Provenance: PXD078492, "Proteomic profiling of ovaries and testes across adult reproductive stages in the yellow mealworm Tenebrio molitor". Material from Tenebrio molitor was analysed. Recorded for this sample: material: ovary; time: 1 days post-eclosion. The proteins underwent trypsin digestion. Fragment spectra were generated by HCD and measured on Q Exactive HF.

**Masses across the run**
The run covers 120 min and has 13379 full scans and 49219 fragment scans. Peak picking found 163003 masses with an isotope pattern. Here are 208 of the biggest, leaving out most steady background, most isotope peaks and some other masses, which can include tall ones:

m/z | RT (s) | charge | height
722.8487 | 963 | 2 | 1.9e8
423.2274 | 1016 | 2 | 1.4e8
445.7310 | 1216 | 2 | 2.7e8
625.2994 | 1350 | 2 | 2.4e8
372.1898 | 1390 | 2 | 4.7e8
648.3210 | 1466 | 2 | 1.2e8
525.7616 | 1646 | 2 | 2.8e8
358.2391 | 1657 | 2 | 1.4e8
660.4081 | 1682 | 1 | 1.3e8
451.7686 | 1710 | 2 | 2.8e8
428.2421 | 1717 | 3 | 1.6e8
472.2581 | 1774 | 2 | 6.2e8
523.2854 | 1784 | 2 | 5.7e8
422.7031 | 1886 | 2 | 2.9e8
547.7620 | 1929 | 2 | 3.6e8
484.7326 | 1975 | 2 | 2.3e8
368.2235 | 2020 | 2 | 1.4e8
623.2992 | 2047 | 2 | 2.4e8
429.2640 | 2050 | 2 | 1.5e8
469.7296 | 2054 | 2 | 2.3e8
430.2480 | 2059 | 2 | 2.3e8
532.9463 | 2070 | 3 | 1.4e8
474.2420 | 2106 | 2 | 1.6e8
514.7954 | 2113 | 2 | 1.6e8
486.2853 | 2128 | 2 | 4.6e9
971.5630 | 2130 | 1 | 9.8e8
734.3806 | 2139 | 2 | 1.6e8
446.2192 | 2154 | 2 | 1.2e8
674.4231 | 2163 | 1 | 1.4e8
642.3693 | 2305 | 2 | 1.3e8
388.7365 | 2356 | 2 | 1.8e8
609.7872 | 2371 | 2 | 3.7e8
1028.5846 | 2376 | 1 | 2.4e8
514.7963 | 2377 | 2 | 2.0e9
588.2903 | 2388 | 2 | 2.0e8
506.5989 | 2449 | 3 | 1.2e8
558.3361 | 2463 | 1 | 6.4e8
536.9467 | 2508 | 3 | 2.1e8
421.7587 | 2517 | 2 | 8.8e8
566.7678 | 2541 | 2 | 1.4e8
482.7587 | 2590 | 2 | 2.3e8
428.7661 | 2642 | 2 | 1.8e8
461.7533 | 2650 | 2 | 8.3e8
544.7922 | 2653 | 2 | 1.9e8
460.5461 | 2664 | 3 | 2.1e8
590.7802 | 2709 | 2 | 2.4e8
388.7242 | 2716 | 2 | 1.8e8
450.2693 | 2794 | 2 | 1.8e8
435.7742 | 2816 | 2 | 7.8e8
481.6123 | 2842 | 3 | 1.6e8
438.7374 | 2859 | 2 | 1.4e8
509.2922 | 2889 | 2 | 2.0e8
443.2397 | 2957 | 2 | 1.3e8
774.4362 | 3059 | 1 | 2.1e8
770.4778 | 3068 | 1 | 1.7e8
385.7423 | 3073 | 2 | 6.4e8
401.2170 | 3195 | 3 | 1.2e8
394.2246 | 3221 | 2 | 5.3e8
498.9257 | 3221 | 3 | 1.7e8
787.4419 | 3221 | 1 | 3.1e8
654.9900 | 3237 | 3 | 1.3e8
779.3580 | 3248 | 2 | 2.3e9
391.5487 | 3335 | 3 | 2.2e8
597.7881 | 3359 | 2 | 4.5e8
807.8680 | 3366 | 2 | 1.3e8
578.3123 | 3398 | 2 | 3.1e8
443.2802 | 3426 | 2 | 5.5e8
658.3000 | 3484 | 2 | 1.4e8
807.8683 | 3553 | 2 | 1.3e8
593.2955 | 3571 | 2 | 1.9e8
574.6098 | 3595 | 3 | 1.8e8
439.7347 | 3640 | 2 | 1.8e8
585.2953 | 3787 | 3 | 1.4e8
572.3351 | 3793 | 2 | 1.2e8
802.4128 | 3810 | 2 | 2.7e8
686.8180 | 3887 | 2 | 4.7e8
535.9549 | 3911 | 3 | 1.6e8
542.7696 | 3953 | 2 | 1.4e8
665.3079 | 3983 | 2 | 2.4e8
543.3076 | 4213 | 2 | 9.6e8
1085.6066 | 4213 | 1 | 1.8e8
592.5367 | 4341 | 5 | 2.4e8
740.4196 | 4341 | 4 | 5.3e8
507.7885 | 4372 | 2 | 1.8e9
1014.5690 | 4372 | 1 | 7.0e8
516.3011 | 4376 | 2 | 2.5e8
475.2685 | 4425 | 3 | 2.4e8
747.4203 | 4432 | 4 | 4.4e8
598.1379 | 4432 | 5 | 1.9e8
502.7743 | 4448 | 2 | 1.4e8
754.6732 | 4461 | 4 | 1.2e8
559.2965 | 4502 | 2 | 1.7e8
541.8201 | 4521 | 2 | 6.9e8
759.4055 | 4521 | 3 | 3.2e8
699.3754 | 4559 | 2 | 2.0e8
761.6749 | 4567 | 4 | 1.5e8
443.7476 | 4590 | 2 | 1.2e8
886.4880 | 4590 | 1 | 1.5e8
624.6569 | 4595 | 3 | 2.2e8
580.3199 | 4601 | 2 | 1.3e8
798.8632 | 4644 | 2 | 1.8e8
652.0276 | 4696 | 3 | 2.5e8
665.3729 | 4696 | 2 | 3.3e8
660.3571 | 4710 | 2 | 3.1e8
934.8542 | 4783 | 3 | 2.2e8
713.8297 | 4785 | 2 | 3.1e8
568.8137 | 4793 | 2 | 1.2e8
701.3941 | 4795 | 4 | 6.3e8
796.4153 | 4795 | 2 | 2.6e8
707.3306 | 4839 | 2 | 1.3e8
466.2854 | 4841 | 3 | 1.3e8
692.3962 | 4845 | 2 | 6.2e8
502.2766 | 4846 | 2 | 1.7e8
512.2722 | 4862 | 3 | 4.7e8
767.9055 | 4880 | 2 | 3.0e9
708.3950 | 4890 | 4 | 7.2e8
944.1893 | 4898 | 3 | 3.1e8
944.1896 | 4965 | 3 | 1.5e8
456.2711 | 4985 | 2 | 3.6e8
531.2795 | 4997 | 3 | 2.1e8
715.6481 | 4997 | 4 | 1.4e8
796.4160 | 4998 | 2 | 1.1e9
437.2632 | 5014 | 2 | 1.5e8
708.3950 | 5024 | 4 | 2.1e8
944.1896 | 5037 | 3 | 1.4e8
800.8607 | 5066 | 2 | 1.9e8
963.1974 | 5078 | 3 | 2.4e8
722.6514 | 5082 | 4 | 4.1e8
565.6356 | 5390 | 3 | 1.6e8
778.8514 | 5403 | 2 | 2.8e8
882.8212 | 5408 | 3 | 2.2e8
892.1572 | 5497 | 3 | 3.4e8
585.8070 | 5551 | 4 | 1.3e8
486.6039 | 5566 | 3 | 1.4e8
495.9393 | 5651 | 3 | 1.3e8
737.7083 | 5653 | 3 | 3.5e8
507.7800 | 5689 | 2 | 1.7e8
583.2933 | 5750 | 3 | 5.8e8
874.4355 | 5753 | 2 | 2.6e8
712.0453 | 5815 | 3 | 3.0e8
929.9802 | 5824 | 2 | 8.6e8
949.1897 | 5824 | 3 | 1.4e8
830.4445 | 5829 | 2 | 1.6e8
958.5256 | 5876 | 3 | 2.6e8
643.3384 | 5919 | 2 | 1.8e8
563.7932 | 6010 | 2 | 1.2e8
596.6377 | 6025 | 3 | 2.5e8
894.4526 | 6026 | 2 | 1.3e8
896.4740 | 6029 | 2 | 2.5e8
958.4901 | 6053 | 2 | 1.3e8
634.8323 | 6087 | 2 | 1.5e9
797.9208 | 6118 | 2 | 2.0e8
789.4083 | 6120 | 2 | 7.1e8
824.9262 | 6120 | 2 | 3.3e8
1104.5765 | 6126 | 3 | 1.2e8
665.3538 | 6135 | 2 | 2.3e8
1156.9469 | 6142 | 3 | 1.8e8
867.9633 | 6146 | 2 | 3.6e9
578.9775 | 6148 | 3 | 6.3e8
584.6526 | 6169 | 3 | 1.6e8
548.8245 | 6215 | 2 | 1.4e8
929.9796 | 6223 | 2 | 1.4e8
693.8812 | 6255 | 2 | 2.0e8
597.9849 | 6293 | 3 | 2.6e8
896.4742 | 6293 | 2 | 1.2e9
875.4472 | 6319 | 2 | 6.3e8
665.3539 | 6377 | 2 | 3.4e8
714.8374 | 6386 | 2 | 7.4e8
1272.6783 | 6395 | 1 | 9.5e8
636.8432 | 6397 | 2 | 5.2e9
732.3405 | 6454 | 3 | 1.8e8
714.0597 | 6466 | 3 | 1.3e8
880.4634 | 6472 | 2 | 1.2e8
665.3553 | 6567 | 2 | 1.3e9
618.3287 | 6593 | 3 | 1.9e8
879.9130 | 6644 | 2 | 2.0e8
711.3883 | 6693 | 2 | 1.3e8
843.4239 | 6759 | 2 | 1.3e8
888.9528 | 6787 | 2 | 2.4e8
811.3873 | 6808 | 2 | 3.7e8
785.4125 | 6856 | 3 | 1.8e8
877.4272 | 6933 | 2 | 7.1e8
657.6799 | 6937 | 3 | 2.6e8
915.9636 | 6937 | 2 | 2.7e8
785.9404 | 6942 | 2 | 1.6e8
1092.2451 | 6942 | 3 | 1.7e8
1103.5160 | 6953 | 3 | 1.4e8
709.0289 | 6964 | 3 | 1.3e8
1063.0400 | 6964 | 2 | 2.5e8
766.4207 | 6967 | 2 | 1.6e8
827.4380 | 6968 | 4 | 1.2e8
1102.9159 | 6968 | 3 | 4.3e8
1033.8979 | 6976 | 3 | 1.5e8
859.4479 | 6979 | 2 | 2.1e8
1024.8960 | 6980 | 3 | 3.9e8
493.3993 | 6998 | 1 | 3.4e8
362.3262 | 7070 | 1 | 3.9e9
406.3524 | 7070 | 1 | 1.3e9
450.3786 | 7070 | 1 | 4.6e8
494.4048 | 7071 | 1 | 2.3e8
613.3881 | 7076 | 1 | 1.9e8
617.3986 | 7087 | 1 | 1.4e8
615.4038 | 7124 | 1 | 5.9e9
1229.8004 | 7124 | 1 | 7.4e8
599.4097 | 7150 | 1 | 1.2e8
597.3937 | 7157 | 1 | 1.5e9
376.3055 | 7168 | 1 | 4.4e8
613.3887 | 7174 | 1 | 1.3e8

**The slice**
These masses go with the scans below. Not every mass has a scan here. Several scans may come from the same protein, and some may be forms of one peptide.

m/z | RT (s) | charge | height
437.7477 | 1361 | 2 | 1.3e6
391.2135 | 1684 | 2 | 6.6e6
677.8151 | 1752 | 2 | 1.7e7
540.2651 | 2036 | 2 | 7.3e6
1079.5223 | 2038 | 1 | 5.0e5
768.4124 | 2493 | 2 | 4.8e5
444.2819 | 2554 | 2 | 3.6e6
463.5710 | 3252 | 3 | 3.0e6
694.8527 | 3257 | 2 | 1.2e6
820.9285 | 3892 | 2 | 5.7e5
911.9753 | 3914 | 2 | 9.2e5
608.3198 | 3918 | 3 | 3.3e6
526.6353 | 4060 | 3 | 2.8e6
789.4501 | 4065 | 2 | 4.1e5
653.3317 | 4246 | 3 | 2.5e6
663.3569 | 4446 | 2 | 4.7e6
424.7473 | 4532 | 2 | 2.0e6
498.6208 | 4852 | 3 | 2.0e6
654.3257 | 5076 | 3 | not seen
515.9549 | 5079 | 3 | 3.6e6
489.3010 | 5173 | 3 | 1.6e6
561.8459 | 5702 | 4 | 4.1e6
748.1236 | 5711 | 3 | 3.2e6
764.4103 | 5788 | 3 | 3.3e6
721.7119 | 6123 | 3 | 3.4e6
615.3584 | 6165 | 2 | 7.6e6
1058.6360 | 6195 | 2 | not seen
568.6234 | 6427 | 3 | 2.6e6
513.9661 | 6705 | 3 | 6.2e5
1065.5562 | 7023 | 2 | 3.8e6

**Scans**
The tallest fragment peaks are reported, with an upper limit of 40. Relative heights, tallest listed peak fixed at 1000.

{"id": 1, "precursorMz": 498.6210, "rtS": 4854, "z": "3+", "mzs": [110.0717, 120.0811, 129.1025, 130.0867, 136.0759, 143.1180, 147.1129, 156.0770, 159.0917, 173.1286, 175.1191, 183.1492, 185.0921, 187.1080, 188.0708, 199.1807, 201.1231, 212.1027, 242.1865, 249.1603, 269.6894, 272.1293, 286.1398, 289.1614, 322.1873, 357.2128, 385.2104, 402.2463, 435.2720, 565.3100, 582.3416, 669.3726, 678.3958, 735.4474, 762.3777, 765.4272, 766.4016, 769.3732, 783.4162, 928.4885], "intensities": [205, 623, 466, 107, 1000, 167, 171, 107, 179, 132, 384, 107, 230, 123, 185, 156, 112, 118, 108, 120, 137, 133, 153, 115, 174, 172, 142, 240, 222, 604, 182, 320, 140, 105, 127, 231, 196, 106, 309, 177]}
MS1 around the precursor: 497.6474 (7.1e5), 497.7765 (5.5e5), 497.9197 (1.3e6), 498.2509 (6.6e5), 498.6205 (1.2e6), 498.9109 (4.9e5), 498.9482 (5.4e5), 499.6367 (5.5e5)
Matches:
* IKNPIYSIYLNR - confident
Source protein: Peptidase A1 domain-containing protein (GEV33_012041, A0A8J6HAB6)
Ions assigned:
136.0759  Y immonium
175.1191  y1
242.1865  b2
289.1614  y2
402.2463  y3
435.2720  b4-H2O
565.3100  y4
678.3958  y5
765.4272  y6
928.4885  y7

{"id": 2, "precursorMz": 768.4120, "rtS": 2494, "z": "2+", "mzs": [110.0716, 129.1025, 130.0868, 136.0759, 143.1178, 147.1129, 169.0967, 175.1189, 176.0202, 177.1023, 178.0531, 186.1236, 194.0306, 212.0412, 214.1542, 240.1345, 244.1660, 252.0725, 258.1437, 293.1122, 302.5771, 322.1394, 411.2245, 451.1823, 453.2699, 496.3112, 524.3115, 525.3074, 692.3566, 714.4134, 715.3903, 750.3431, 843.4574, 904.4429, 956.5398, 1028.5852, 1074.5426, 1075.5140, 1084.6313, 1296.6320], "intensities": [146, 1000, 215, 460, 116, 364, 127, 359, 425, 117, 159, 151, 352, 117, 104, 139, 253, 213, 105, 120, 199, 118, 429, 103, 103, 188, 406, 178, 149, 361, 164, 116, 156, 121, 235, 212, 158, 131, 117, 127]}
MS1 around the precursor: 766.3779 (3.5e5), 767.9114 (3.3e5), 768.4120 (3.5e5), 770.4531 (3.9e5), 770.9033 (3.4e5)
Matches:
* SAYEKIEPAVQTAK isolated at M+1 - fairly confident
Source protein: Potassium channel domain-containing protein (GEV33_008782, A0A8J6HGW4)
Ions assigned:
129.1025  y1-H2O
130.0868  y1-NH3
136.0759  Y immonium
147.1129  y1
322.1394  b3
411.2245  internal IEPA
451.1823  b4
692.3566  b6
714.4134  y7
715.3903  y13-H2O^2
843.4574  y8
956.5398  y9
1084.6313  y10

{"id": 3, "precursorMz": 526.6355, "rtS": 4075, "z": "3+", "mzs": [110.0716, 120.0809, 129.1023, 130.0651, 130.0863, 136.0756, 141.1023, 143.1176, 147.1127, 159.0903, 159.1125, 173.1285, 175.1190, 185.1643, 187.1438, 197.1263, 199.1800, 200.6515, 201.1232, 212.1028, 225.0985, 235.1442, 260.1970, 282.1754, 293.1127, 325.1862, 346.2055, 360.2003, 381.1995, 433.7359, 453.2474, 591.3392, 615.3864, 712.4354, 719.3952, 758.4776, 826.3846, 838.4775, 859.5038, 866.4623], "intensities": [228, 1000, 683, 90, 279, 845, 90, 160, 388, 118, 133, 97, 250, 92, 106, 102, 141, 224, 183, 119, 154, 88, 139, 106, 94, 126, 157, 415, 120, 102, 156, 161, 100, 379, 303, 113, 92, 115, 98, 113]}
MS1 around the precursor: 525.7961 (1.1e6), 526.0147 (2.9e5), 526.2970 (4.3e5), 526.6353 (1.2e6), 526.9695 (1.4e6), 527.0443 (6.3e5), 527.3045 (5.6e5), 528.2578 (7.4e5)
Matches:
* SHRPLQFPNLQIK - confident
Source protein: Selenoprotein F (GEV33_013293, A0A8J6L7H6)
Ions assigned:
110.0716  H immonium
120.0809  F immonium
129.1023  y1-H2O
130.0863  y1-NH3
147.1127  y1
212.1028  internal PN
225.0985  b2
260.1970  y2
325.1862  internal PNL
360.2003  b6^2
381.1995  b3
433.7359  b7^2
453.2474  internal PNLQ
591.3392  b5
615.3864  y5
712.4354  y6
719.3952  b6
859.5038  y7
866.4623  b7

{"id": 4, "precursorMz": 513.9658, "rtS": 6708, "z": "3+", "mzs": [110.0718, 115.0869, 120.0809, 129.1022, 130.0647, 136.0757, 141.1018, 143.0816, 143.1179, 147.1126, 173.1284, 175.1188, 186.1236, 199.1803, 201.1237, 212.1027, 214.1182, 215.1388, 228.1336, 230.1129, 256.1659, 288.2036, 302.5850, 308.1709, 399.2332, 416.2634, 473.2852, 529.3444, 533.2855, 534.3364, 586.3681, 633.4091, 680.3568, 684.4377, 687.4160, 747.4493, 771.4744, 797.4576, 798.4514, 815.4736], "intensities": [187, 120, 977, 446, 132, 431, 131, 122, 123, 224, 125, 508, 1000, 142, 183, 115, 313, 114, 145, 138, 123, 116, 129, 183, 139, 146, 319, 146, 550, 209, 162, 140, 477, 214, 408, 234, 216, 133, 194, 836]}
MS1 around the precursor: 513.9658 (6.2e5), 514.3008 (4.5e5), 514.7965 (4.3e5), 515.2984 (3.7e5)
Matches:
* VHAILVNIFGGIMR - confident
Source protein: Succinate--CoA ligase [ADP-forming] subunit beta, mitochondrial (GEV33_013724, A0A8J6H725)
Ions assigned:
110.0718  H immonium
120.0809  F immonium
175.1188  y1
228.1336  internal GGI
308.1709  b3
533.2855  y5
534.3364  b5
633.4091  b6
680.3568  y6
747.4493  b7

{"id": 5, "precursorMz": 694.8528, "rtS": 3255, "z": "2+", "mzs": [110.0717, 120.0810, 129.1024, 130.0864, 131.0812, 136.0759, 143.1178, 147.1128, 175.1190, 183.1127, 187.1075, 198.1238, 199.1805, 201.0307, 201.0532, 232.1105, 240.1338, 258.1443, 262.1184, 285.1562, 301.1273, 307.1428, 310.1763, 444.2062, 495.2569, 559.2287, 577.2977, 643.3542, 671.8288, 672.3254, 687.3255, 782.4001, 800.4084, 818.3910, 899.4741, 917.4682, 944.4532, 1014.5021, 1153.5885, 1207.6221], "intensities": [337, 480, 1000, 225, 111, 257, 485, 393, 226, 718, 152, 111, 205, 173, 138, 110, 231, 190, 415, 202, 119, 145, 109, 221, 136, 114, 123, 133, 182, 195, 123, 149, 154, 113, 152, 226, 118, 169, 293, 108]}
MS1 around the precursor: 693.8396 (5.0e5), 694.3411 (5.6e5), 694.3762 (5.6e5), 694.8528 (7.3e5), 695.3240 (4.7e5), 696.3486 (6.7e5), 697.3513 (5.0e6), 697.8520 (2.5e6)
Matches:
* FNLDVIKDHC[Carbamidomethyl]K - confident
Source protein: Selenoprotein F (GEV33_013293, A0A8J6L7H6)
Ions assigned:
110.0717  H immonium
120.0810  F immonium
129.1024  y1-H2O
130.0864  y1-NH3
147.1128  y1
262.1184  b2
307.1428  y2
444.2062  y3
559.2287  y4
687.3255  y5
782.4001  y6-H2O
800.4084  y6
899.4741  y7
1014.5021  y8

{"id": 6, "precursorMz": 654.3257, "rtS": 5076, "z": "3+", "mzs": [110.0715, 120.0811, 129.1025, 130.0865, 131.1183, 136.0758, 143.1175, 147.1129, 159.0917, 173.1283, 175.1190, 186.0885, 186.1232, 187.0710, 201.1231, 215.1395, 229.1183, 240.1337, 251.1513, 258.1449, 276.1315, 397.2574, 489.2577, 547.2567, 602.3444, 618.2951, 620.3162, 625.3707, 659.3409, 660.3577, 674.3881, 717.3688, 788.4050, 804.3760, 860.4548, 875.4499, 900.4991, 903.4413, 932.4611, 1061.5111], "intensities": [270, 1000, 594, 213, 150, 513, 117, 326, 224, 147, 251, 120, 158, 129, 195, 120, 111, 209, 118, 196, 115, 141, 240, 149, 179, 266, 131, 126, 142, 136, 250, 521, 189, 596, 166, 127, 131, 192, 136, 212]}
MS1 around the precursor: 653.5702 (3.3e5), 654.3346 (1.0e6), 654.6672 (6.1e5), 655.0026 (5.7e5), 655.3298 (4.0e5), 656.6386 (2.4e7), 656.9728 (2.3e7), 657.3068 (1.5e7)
Matches:
* IC[Carbamidomethyl]QELSQELADIREEK - fairly confident
Source protein: RalBP1-associated Eps domain-containing protein 1 (GEV33_010277, A0A8J6LAW5)
Ions assigned:
129.1025  y1-H2O
130.0865  y1-NH3
147.1129  y1
258.1449  y2-H2O
659.3409  y11^2
674.3881  y5
860.4548  y7

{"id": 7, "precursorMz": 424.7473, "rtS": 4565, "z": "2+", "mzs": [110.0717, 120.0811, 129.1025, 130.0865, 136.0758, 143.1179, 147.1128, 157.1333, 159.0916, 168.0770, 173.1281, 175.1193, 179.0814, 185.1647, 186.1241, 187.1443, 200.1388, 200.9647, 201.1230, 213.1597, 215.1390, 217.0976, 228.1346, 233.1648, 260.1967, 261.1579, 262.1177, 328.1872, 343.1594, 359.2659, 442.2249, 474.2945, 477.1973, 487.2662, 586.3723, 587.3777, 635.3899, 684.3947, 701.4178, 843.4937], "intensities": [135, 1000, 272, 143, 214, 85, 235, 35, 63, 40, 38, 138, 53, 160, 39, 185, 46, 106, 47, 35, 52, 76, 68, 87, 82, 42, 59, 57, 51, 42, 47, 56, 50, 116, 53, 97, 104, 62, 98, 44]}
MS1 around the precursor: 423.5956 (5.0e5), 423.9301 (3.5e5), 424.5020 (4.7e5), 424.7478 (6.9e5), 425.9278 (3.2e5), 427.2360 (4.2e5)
Relative to scan 5, this peptide measures about 540.21 Da lighter. Recurring here: scan 5's b2 and y1. Moved by the same mass: scan 5's y6 to 260.1967 (y2 here), y7 to 359.2659 (y3 here), y8 to 474.2945 (y4 here).
Matches:
* FNLDVIK - confident
Source protein: Selenoprotein F (GEV33_013293, A0A8J6L7H6)
Ions assigned:
120.0811  F immonium
129.1025  y1-H2O
130.0865  y1-NH3
147.1128  y1
185.1647  internal VI-CO
200.1388  internal NL-CO
213.1597  internal VI
228.1346  internal NL
260.1967  y2
262.1177  b2
328.1872  internal LDV
343.1594  internal NLD
359.2659  y3
474.2945  y4
587.3777  y5
684.3947  y6-NH3
701.4178  y6

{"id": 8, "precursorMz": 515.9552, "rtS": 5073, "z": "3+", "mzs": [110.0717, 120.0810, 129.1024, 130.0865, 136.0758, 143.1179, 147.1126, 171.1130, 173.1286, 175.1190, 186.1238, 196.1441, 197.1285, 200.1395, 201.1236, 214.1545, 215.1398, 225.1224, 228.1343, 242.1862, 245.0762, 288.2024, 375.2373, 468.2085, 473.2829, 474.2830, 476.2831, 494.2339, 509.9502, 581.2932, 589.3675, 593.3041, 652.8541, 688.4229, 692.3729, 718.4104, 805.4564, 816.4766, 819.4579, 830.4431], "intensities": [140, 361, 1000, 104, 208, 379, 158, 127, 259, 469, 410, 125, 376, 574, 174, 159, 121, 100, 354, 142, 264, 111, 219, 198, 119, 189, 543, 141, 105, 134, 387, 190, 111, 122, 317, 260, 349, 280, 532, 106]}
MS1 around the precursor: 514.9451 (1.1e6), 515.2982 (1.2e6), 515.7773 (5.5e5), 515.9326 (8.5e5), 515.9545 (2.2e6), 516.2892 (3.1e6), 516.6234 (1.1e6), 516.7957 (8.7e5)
Matches:
* QLDELKTELTSLR - confident
Source protein: Succinate--CoA ligase [ADP-forming] subunit beta, mitochondrial (GEV33_013724, A0A8J6H725)
Ions assigned:
175.1190  y1
214.1545  a2
225.1224  b2-NH3
288.2024  y2
375.2373  y3
468.2085  b4-H2O
474.2830  y8^2
476.2831  y4
509.9502  precursor-H2O^3
581.2932  b5-H2O
589.3675  y5
652.8541  y11^2
718.4104  y6
819.4579  y7

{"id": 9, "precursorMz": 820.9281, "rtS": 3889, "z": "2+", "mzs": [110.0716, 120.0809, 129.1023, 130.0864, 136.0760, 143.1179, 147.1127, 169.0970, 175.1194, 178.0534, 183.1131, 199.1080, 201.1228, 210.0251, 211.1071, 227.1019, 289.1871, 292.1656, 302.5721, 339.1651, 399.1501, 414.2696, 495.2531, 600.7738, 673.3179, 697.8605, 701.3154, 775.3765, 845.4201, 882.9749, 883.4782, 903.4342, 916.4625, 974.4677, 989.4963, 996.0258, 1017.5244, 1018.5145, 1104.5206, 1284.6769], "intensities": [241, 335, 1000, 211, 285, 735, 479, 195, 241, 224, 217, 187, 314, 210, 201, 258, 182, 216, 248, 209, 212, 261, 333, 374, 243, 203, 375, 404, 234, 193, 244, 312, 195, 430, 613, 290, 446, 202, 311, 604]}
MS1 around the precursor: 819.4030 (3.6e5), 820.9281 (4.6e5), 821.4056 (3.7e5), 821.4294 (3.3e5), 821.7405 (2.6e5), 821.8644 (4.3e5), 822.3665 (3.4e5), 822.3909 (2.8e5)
Matches:
* EVQPAVTALEQEQAK - fairly confident
Source protein: Cytoplasmic dynein intermediate chain (GEV33_007848, A0A8J6LAM1)
Ions assigned:
129.1023  y1-H2O
130.0864  y1-NH3
147.1127  y1
201.1228  a2
211.1071  b2-H2O
339.1651  b3-H2O
697.8605  y13-H2O^2
845.4201  y7
916.4625  y8
1017.5244  y9
1284.6769  y12

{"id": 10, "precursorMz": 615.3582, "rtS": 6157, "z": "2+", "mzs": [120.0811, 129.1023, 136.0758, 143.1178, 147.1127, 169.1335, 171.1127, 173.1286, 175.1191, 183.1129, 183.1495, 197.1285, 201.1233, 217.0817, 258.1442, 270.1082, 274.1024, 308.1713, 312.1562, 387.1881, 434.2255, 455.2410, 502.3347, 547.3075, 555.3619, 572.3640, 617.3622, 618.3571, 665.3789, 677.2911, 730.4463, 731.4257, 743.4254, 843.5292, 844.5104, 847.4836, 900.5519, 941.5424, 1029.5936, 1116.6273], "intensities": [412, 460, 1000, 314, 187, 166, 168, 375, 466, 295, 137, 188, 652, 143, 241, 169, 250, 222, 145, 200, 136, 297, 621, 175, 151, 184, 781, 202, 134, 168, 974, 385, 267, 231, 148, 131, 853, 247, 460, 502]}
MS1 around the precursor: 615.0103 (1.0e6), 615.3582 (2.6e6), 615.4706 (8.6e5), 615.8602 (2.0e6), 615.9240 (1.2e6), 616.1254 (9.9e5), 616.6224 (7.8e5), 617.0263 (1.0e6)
Matches:
* ISLGLEEKNVK - doubtful
* [Carbamidomethyl]-EISLDTLILR - doubtful
* E[Carbamidomethyl]ISLDTLILR - doubtful
Ions assigned, assuming the first:
129.1023  y1-H2O
147.1127  y1
173.1286  a2
183.1129  b2-H2O
201.1233  b2
258.1442  internal SLG
387.1881  internal EEK
617.3622  y5
1029.5936  y9
1116.6273  y10

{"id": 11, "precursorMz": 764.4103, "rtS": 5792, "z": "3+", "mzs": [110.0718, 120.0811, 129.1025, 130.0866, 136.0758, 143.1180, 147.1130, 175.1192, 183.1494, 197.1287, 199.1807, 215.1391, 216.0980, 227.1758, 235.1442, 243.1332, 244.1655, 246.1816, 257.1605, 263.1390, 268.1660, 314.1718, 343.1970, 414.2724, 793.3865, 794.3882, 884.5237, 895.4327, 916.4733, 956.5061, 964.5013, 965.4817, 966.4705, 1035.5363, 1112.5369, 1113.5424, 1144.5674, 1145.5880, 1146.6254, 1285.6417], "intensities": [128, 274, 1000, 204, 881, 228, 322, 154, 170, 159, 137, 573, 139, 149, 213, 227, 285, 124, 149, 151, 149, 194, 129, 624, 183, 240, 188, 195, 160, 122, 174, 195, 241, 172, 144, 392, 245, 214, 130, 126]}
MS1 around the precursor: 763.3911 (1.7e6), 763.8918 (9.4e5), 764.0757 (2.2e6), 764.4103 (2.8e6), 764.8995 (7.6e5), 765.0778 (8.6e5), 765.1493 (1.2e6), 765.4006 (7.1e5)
Matches:
* KVDGVLC[Carbamidomethyl]SGLDYVENKVPAVK isolated at M+1 - fairly confident
Source protein: Potassium channel domain-containing protein (GEV33_008782, A0A8J6HGW4)
Ions assigned:
129.1025  y1-H2O
130.0866  y1-NH3
136.0758  Y immonium
147.1130  y1
246.1816  y2
268.1660  internal VPA
343.1970  b3
414.2724  y4
884.5237  y8
1144.5674  b11

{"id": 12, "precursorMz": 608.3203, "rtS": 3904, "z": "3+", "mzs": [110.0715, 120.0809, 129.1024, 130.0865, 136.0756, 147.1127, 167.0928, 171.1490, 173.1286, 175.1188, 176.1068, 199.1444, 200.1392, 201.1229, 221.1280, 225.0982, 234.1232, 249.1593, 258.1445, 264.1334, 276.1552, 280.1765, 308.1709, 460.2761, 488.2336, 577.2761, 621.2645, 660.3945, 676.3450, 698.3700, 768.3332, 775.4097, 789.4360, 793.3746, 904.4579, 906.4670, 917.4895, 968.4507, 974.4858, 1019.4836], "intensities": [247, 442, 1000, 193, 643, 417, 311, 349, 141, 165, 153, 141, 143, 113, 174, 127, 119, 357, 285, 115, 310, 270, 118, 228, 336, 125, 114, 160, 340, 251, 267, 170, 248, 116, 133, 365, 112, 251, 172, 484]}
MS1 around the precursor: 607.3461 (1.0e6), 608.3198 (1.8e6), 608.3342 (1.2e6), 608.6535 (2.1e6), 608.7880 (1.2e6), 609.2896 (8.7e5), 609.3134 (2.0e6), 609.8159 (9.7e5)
Matches:
* LYDKDGTLQETVAIEK - confident
Source protein: Selenoprotein F (GEV33_013293, A0A8J6L7H6)
Ions assigned:
129.1024  y1-H2O
130.0865  y1-NH3
136.0756  Y immonium
147.1127  y1
249.1593  a2
258.1445  y2-H2O
276.1552  y2
280.1765  y5^2
460.2761  y4
660.3945  y6
789.4360  y7
793.3746  b7
906.4670  b8
917.4895  y8
Probably co-isolated: VVDEVVELC[Carbamidomethyl]R, 2+, precursor 609.31. Ions: y1 175.1188, b2 199.1444, y4 577.2761, y5 676.3450, y6 775.4097, y7 904.4579, y8 1019.4836

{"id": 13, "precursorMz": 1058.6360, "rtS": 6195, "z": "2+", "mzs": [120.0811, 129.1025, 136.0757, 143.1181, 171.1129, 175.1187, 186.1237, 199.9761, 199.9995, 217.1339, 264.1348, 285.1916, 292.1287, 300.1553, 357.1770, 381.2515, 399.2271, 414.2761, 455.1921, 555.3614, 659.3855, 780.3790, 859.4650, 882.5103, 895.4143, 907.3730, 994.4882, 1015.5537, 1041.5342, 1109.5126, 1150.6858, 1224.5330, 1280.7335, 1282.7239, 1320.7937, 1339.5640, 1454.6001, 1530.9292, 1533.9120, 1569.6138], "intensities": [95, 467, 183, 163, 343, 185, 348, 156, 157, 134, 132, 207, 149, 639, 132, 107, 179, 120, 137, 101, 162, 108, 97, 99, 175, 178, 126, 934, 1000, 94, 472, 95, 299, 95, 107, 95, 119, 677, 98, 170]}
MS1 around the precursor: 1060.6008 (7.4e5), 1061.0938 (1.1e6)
Matches:
* AVEVGKPIAVPIVQGLEGPIK isolated at M+2 - fairly confident
Source protein: Potassium channel domain-containing protein (GEV33_008782, A0A8J6HGW4)
Ions assigned:
129.1025  y1-H2O
143.1181  a2
171.1129  b2
285.1916  internal VGK
300.1553  b3
357.1770  internal GLEG
381.2515  internal PIAV
399.2271  b4
414.2761  y4
1150.6858  y11
1320.7937  y13
1530.9292  y15

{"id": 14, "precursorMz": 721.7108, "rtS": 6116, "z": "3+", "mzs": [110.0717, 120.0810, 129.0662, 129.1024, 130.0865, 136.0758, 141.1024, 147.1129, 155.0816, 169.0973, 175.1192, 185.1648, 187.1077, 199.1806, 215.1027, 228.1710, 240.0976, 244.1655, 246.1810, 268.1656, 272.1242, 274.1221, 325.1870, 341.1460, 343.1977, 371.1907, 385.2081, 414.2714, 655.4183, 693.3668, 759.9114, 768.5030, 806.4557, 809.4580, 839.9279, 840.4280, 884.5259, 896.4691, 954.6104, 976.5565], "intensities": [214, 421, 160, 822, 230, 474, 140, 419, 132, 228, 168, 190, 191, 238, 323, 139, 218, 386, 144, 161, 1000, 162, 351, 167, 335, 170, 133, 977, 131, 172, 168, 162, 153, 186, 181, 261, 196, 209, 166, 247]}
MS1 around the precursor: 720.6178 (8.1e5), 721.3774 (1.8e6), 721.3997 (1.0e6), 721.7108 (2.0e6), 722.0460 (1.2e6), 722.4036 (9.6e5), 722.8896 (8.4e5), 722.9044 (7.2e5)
Matches:
* VDGVLC[Carbamidomethyl]SGLDYVENKVPAVK isolated at M+1 - fairly confident
Source protein: Potassium channel domain-containing protein (GEV33_008782, A0A8J6HGW4)
Ions assigned:
129.1024  y1-H2O
130.0865  y1-NH3
136.0758  Y immonium
141.1024  internal PA-CO
147.1129  y1
169.0973  internal PA
187.1077  a2
215.1027  b2
228.1710  y2-H2O
246.1810  y2
268.1656  internal VPA
272.1242  b3
274.1221  internal LC[Carbamidomethyl]
343.1977  a4
371.1907  b4
385.2081  internal DGVL
414.2714  y4
759.9114  y14^2
839.9279  y15^2
840.4280  y15^2 isotope
884.5259  y8
896.4691  y16^2

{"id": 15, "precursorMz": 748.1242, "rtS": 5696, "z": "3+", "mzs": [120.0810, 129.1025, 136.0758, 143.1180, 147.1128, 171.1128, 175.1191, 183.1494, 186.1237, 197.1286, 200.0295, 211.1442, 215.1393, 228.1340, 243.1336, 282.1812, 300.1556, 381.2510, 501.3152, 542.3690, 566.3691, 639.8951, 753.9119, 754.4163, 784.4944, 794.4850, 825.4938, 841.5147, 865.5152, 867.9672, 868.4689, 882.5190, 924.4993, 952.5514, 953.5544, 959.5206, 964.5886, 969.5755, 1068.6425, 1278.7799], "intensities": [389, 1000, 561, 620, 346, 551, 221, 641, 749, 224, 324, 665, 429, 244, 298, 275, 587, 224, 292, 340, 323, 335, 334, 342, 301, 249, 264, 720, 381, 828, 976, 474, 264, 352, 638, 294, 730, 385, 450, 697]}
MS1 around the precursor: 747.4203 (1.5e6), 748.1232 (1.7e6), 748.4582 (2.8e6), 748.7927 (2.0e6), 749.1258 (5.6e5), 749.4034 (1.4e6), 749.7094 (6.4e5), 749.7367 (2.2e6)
Matches:
* AVEVGKPIAVPIVQGLEGPIKK - confident
Source protein: Potassium channel domain-containing protein (GEV33_008782, A0A8J6HGW4)
Ions assigned:
129.1025  y1-H2O
143.1180  a2
147.1128  y1
171.1128  b2
282.1812  internal PIA
300.1556  b3
381.2510  internal PIAV
542.3690  y5
639.8951  y12^2
784.4944  y7
794.4850  b8
841.5147  y8
865.5152  b9
952.5514  y9-NH3
964.5886  b10
969.5755  y9
1068.6425  y10
1278.7799  y12

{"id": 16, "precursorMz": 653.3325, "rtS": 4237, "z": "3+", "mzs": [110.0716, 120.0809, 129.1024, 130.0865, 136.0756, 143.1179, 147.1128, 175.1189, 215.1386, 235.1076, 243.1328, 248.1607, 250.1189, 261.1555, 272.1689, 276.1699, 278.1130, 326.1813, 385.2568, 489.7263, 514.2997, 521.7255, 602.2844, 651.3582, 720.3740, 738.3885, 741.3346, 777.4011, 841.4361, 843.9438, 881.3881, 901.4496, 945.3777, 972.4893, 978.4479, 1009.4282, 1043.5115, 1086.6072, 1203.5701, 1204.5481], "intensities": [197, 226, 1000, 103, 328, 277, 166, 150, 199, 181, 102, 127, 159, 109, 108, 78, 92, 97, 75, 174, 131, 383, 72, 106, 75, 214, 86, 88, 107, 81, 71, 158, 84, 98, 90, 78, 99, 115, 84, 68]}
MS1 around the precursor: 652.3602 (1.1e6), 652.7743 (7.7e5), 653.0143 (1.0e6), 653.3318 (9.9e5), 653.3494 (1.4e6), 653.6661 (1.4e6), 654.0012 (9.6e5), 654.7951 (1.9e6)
Matches:
* TITKTSPD[Carbamidomethyl]TSNYANFIK - doubtful
* [Carbamidomethyl]-TITKTSPDTSNYANFIK - doubtful
* TITK[Carbamidomethyl]TSPDTSNYANFIK - doubtful
The doubt is over which residue is modified.
Source protein: Peptidase A1 domain-containing protein (GEV33_012041, A0A8J6HAB6), if the peptide is right
Ions assigned, assuming the first:
120.0809  F immonium
129.1024  y1-H2O
130.0865  y1-NH3
136.0756  Y immonium
147.1128  y1
215.1386  b2
261.1555  y4^2
602.2844  b11^2
738.3885  y6-NH3
901.4496  b8
1203.5701  b11

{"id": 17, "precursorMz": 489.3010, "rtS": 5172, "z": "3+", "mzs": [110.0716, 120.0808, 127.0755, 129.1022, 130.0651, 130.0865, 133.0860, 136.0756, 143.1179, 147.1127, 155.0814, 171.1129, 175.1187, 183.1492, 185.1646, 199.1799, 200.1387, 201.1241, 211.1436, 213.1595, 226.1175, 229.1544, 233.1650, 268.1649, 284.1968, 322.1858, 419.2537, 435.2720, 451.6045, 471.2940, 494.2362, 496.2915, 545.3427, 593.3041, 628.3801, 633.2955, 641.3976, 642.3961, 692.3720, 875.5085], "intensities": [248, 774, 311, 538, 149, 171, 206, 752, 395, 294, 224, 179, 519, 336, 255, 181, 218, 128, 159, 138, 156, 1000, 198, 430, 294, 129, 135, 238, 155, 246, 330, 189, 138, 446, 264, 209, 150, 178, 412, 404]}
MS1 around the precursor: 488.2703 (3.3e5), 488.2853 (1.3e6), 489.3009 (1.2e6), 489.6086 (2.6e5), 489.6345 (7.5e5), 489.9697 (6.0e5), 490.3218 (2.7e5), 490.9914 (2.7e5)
Matches:
* LPPGILPHGLPQVK - fairly confident
Source protein: Cytoplasmic dynein intermediate chain (GEV33_007848, A0A8J6LAM1)
Ions assigned:
110.0716  H immonium
129.1022  y1-H2O
130.0865  y1-NH3
147.1127  y1
183.1492  a2
211.1436  b2
229.1544  y2-NH3
268.1649  internal PGI
284.1968  internal GIL
419.2537  y12^3
451.6045  y13^3
471.2940  y4
628.3801  y12^2
641.3976  y6
875.5085  y8

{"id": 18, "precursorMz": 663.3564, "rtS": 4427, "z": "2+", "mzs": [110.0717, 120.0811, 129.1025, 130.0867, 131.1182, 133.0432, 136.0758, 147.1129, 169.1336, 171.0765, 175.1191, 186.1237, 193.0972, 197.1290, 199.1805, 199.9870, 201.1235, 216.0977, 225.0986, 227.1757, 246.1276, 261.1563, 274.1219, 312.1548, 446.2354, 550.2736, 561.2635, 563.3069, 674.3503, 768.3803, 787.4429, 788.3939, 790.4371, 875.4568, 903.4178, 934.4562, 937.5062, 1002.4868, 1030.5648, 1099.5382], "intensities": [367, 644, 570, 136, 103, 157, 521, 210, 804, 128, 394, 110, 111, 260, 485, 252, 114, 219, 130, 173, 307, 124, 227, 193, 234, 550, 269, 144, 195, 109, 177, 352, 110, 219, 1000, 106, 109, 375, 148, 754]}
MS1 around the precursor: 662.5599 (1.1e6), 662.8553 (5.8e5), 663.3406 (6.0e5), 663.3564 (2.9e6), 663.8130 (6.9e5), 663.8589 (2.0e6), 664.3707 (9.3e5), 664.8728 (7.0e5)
Matches:
* ILPVDNLDEAAR - confident
Source protein: Succinate--CoA ligase [ADP-forming] subunit beta, mitochondrial (GEV33_013724, A0A8J6H725)
Ions assigned:
169.1336  internal PV-CO
175.1191  y1
197.1290  internal PV
199.1805  a2
227.1757  b2
312.1548  internal PVD
446.2354  y4
550.2736  y10^2
561.2635  y5
674.3503  y6
788.3939  y7
903.4178  y8
1002.4868  y9
1099.5382  y10

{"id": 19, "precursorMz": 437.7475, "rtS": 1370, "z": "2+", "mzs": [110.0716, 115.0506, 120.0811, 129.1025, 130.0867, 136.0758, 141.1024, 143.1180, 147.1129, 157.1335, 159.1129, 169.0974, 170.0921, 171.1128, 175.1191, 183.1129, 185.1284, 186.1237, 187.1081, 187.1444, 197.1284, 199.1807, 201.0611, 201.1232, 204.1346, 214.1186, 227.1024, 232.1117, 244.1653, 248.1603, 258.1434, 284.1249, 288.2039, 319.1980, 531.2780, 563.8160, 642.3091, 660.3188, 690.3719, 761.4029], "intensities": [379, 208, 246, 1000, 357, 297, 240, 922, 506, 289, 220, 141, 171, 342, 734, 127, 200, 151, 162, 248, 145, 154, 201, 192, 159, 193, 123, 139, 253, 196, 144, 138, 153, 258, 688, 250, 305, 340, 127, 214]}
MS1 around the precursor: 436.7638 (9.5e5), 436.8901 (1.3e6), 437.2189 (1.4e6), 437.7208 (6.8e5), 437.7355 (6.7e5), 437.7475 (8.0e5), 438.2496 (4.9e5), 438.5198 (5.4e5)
Matches:
* IAEELATK - confident
Source protein: Succinate--CoA ligase [ADP-forming] subunit beta, mitochondrial (GEV33_013724, A0A8J6H725)
Ions assigned:
129.1025  y1-H2O
130.0867  y1-NH3
147.1129  y1
157.1335  a2
185.1284  b2
248.1603  y2
319.1980  y3
690.3719  y6
761.4029  y7

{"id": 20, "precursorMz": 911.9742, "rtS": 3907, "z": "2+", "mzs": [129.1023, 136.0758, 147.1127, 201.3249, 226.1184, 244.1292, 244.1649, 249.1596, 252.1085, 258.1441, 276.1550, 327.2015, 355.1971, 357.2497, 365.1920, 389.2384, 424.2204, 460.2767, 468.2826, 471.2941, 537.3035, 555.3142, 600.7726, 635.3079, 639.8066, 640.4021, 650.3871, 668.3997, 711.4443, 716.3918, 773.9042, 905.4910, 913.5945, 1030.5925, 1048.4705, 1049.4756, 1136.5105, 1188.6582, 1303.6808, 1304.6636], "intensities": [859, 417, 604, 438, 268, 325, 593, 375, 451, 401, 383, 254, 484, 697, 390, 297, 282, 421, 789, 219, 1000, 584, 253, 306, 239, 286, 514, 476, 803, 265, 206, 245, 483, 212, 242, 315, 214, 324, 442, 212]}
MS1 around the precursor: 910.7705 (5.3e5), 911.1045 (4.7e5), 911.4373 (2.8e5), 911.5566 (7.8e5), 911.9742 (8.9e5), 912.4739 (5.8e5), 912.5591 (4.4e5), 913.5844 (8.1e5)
The same neutral mass as scan 12, at another charge and at about the same time. The peaks in common include that scan's y1, y2 and y4.
Matches:
* LYDKDGTLQETVAIEK - confident
Source protein: Selenoprotein F (GEV33_013293, A0A8J6L7H6)
Ions assigned:
129.1023  y1-H2O
136.0758  Y immonium
147.1127  y1
249.1596  a2
258.1441  y2-H2O
276.1550  y2
389.2384  y3
460.2767  y4
635.3079  b5
716.3918  y13^2
773.9042  y14^2
1030.5925  y9
1188.6582  y11
1303.6808  y12

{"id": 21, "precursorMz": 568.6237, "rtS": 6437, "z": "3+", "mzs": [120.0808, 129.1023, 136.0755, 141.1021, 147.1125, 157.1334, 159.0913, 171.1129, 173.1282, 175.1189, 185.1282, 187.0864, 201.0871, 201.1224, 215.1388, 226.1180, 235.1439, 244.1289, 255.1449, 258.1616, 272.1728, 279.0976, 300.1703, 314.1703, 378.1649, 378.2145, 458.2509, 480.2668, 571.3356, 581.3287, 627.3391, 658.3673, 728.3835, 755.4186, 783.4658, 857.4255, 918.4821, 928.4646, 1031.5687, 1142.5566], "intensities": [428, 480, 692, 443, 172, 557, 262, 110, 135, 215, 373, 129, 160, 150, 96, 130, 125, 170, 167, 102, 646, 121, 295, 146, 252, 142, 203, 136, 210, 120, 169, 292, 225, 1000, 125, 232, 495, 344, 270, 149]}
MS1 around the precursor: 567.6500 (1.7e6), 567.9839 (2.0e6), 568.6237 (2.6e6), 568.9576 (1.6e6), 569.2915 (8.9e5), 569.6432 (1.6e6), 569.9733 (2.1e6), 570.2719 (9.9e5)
Matches:
* IWVYDVAETFAHPR - confident
Source protein: Cytoplasmic dynein intermediate chain (GEV33_007848, A0A8J6LAM1)
Ions assigned:
120.0808  F immonium
136.0755  Y immonium
159.0913  W immonium
175.1189  y1
255.1449  y2-NH3
272.1728  y2
300.1703  b2
314.1703  y5^2
378.1649  internal VYD
480.2668  y4
627.3391  y5
728.3835  y6
857.4255  y7
928.4646  y8
1142.5566  y10
Probably co-isolated: LAELDKLYPSLWPR, 3+, precursor 567.65. Ions: b2 185.1282, y3 458.2509, y4 571.3356, y5 658.3673, y6 755.4186, b7 783.4658, y7 918.4821, y8 1031.5687

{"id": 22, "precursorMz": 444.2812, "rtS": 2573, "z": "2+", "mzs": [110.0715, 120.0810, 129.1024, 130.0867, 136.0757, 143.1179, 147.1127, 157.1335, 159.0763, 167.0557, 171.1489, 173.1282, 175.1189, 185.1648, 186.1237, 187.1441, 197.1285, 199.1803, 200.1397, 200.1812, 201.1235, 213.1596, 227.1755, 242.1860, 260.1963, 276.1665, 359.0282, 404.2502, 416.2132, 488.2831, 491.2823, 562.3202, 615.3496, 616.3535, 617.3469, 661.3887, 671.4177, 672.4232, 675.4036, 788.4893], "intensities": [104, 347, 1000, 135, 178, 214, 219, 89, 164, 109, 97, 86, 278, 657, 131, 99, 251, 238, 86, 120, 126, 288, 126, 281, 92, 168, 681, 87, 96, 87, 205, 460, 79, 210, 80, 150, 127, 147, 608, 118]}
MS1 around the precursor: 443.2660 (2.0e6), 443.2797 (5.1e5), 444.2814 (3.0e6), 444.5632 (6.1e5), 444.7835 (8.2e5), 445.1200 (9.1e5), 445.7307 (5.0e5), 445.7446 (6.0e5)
Matches:
* VLIASSGLK - confident
Source protein: Succinate--CoA ligase [ADP-forming] subunit beta, mitochondrial (GEV33_013724, A0A8J6H725)
Ions assigned:
129.1024  y1-H2O
130.0867  y1-NH3
147.1127  y1
185.1648  a2
213.1596  b2
242.1860  y2-H2O
260.1963  y2
404.2502  y4
491.2823  y5
562.3202  y6
675.4036  y7
788.4893  y8

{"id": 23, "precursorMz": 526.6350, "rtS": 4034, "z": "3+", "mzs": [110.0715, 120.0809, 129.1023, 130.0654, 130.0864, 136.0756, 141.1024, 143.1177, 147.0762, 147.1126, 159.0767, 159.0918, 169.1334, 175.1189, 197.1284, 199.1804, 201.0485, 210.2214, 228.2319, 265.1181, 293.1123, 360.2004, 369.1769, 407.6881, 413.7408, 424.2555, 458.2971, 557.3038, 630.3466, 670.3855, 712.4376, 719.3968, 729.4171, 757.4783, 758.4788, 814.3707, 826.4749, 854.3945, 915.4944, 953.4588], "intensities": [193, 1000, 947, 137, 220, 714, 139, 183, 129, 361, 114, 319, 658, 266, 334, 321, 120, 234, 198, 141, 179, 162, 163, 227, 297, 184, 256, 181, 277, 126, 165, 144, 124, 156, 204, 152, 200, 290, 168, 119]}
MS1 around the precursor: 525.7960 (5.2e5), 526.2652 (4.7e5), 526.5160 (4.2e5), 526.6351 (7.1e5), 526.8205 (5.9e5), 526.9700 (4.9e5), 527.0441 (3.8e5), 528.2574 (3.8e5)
The same precursor as scan 3. Recurring here: that scan's b6, b6^2, y1 and y6.
Matches:
* SHRPLQFPNLQIK - fairly confident
Source protein: Selenoprotein F (GEV33_013293, A0A8J6L7H6)
Ions assigned:
110.0715  H immonium
120.0809  F immonium
129.1023  y1-H2O
130.0864  y1-NH3
147.1126  y1
360.2004  b6^2
712.4376  y6
719.3968  b6

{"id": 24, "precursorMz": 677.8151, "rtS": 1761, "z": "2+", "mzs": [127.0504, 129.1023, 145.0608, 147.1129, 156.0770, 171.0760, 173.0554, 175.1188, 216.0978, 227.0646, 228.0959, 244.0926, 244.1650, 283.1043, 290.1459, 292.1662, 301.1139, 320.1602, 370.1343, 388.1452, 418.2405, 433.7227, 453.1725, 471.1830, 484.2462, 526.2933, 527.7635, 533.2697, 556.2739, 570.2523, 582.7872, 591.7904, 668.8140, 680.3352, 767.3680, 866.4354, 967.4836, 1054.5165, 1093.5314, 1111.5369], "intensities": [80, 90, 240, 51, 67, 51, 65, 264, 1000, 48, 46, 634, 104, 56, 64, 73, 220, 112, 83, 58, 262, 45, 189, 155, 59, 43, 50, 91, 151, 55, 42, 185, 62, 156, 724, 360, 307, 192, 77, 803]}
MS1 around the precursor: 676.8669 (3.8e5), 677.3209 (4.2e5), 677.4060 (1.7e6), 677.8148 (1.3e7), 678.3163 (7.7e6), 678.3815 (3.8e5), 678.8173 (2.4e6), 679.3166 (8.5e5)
Matches:
* GDQSTSAITMTSR - leaning
Source protein: G-protein coupled receptors family 1 profile domain-containing protein (GEV33_006215, A0A8J6LKG9), if the peptide is right
Ions assigned:
145.0608  a2
173.0554  b2
175.1188  y1
283.1043  b3-H2O
301.1139  b3
370.1343  b4-H2O
388.1452  b4
433.7227  y8^2
471.1830  b5-H2O
484.2462  y9^2
527.7635  y10^2
582.7872  y11-H2O^2
591.7904  y11^2
668.8140  precursor-H2O^2
866.4354  y8
967.4836  y9
1054.5165  y10

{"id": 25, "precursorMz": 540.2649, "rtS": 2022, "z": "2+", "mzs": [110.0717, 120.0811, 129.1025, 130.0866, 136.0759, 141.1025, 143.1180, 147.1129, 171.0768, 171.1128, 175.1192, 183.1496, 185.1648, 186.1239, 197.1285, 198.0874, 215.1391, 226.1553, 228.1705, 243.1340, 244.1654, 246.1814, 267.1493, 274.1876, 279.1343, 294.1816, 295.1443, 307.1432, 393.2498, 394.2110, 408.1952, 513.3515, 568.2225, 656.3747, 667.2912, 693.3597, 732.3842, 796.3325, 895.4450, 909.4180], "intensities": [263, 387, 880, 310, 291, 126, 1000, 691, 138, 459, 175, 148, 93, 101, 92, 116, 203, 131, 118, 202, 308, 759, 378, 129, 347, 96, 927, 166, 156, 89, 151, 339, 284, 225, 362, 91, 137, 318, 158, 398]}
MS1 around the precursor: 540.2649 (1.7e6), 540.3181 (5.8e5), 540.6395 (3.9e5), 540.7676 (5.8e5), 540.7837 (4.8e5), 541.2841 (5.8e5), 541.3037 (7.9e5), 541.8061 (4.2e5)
Matches:
* AVLEVC[Carbamidomethyl]TC[Carbamidomethyl]K - confident
Source protein: Selenoprotein F (GEV33_013293, A0A8J6L7H6)
Ions assigned:
129.1025  y1-H2O
130.0866  y1-NH3
143.1180  a2
147.1129  y1
171.1128  b2
307.1432  y2
408.1952  y3
568.2225  y4
667.2912  y5
796.3325  y6
909.4180  y7

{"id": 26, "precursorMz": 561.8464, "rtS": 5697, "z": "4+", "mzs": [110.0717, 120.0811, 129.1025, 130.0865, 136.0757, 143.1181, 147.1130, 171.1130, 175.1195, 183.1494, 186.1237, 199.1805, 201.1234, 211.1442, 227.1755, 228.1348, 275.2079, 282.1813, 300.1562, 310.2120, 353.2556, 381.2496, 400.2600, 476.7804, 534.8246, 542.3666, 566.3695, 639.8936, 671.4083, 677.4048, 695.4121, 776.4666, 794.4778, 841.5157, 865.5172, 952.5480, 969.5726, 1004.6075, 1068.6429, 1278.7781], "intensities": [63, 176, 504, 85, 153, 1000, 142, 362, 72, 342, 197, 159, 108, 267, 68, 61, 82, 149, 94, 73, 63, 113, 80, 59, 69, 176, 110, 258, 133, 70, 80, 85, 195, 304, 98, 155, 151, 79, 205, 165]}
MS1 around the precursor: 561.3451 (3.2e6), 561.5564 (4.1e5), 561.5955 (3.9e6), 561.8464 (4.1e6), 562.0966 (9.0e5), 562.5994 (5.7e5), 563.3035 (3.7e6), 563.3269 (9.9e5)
Matches:
* AVEVGKPIAVPIVQGLEGPIKK isolated at M+2 - confident
Source protein: Potassium channel domain-containing protein (GEV33_008782, A0A8J6HGW4)
Ions assigned:
129.1025  y1-H2O
130.0865  y1-NH3
143.1181  a2
147.1130  y1
171.1130  b2
183.1494  internal PI-CO
186.1237  internal GK
211.1442  internal PI
228.1348  internal VQ
275.2079  y2
282.1813  internal PIA
300.1562  b3
310.2120  internal VPI
381.2496  internal PIAV
476.7804  y9-NH3^2
534.8246  y10^2
542.3666  y5
639.8936  y12^2
671.4083  y6
776.4666  b8-H2O
794.4778  b8
841.5157  y8
865.5172  b9
952.5480  y9-NH3
969.5726  y9
1068.6429  y10
1278.7781  y12

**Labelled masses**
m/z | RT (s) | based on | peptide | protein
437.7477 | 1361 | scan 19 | IAEELATK | Succinate--CoA ligase [ADP-forming] subunit beta, mitochondrial (A0A8J6H725)
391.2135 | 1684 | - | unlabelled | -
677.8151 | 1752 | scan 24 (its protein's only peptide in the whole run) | GDQSTSAITMTSR (uncertain) | G-protein coupled receptors family 1 profile domain-containing protein (A0A8J6LKG9), if the peptide is right (rests on one peptide)
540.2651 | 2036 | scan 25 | AVLEVC[Carbamidomethyl]TC[Carbamidomethyl]K | Selenoprotein F (A0A8J6L7H6)
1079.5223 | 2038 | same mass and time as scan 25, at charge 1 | AVLEVC[Carbamidomethyl]TC[Carbamidomethyl]K | Selenoprotein F (A0A8J6L7H6)
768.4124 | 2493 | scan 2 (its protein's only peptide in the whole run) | SAYEKIEPAVQTAK isolated at M+1 | Potassium channel domain-containing protein (A0A8J6HGW4) (rests on one peptide)
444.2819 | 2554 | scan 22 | VLIASSGLK | Succinate--CoA ligase [ADP-forming] subunit beta, mitochondrial (A0A8J6H725)
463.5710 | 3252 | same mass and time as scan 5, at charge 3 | FNLDVIKDHC[Carbamidomethyl]K | Selenoprotein F (A0A8J6L7H6)
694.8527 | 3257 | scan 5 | FNLDVIKDHC[Carbamidomethyl]K | Selenoprotein F (A0A8J6L7H6)
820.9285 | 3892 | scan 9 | EVQPAVTALEQEQAK | Cytoplasmic dynein intermediate chain (A0A8J6LAM1)
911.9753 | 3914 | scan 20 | LYDKDGTLQETVAIEK | Selenoprotein F (A0A8J6L7H6)
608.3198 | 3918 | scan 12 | LYDKDGTLQETVAIEK | Selenoprotein F (A0A8J6L7H6)
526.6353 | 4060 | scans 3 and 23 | SHRPLQFPNLQIK | Selenoprotein F (A0A8J6L7H6)
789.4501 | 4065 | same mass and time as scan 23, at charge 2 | SHRPLQFPNLQIK | Selenoprotein F (A0A8J6L7H6)
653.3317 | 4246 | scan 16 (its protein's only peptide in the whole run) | TITKTSPD[Carbamidomethyl]TSNYANFIK (only a guess) | Peptidase A1 domain-containing protein (A0A8J6HAB6), if the peptide is right (rests on one peptide)
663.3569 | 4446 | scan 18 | ILPVDNLDEAAR | Succinate--CoA ligase [ADP-forming] subunit beta, mitochondrial (A0A8J6H725)
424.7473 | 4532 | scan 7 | FNLDVIK | Selenoprotein F (A0A8J6L7H6)
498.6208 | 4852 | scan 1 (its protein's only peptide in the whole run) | IKNPIYSIYLNR | Peptidase A1 domain-containing protein (A0A8J6HAB6) (rests on one peptide)
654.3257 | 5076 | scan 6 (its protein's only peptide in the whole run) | IC[Carbamidomethyl]QELSQELADIREEK | RalBP1-associated Eps domain-containing protein 1 (A0A8J6LAW5) (rests on one peptide)
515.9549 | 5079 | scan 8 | QLDELKTELTSLR | Succinate--CoA ligase [ADP-forming] subunit beta, mitochondrial (A0A8J6H725)
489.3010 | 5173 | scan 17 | LPPGILPHGLPQVK | Cytoplasmic dynein intermediate chain (A0A8J6LAM1)
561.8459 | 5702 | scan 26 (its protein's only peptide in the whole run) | AVEVGKPIAVPIVQGLEGPIKK isolated at M+2 | Potassium channel domain-containing protein (A0A8J6HGW4) (rests on one peptide)
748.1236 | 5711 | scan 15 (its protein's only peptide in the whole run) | AVEVGKPIAVPIVQGLEGPIKK | Potassium channel domain-containing protein (A0A8J6HGW4) (rests on one peptide)
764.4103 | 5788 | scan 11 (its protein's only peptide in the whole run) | KVDGVLC[Carbamidomethyl]SGLDYVENKVPAVK isolated at M+1 | Potassium channel domain-containing protein (A0A8J6HGW4) (rests on one peptide)
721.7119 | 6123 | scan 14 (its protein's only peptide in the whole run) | VDGVLC[Carbamidomethyl]SGLDYVENKVPAVK isolated at M+1 | Potassium channel domain-containing protein (A0A8J6HGW4) (rests on one peptide)
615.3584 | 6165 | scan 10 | ISLGLEEKNVK (only a guess) | -
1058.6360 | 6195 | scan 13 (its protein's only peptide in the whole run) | AVEVGKPIAVPIVQGLEGPIK isolated at M+2 | Potassium channel domain-containing protein (A0A8J6HGW4) (rests on one peptide)
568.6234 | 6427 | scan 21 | IWVYDVAETFAHPR | Cytoplasmic dynein intermediate chain (A0A8J6LAM1)
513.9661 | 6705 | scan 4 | VHAILVNIFGGIMR | Succinate--CoA ligase [ADP-forming] subunit beta, mitochondrial (A0A8J6H725)
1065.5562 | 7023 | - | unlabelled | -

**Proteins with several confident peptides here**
- Scans 2, 11, 13, 14, 15 and 26: 5 peptides of Potassium channel domain-containing protein (GEV33_008782, A0A8J6HGW4). These scans cover residues 629-670 and 709-722 of its 1680 residues.
- Scans 3, 5, 7, 12, 20, 23 and 25: 5 peptides of Selenoprotein F (GEV33_013293, A0A8J6L7H6). These scans cover residues 1049-1059, 1077-1085, 1098-1110 and 1121-1136 of its 1163 residues.
- Scans 4, 8, 18, 19 and 22: 5 peptides of Succinate--CoA ligase [ADP-forming] subunit beta, mitochondrial (GEV33_013724, A0A8J6H725). These scans cover residues 73-80, 356-369, 404-424 and 837-849 of its 1164 residues.
- Scans 9, 17 and 21: 3 peptides of Cytoplasmic dynein intermediate chain (GEV33_007848, A0A8J6LAM1). These scans cover residues 40-68 and 462-475 of its 522 residues.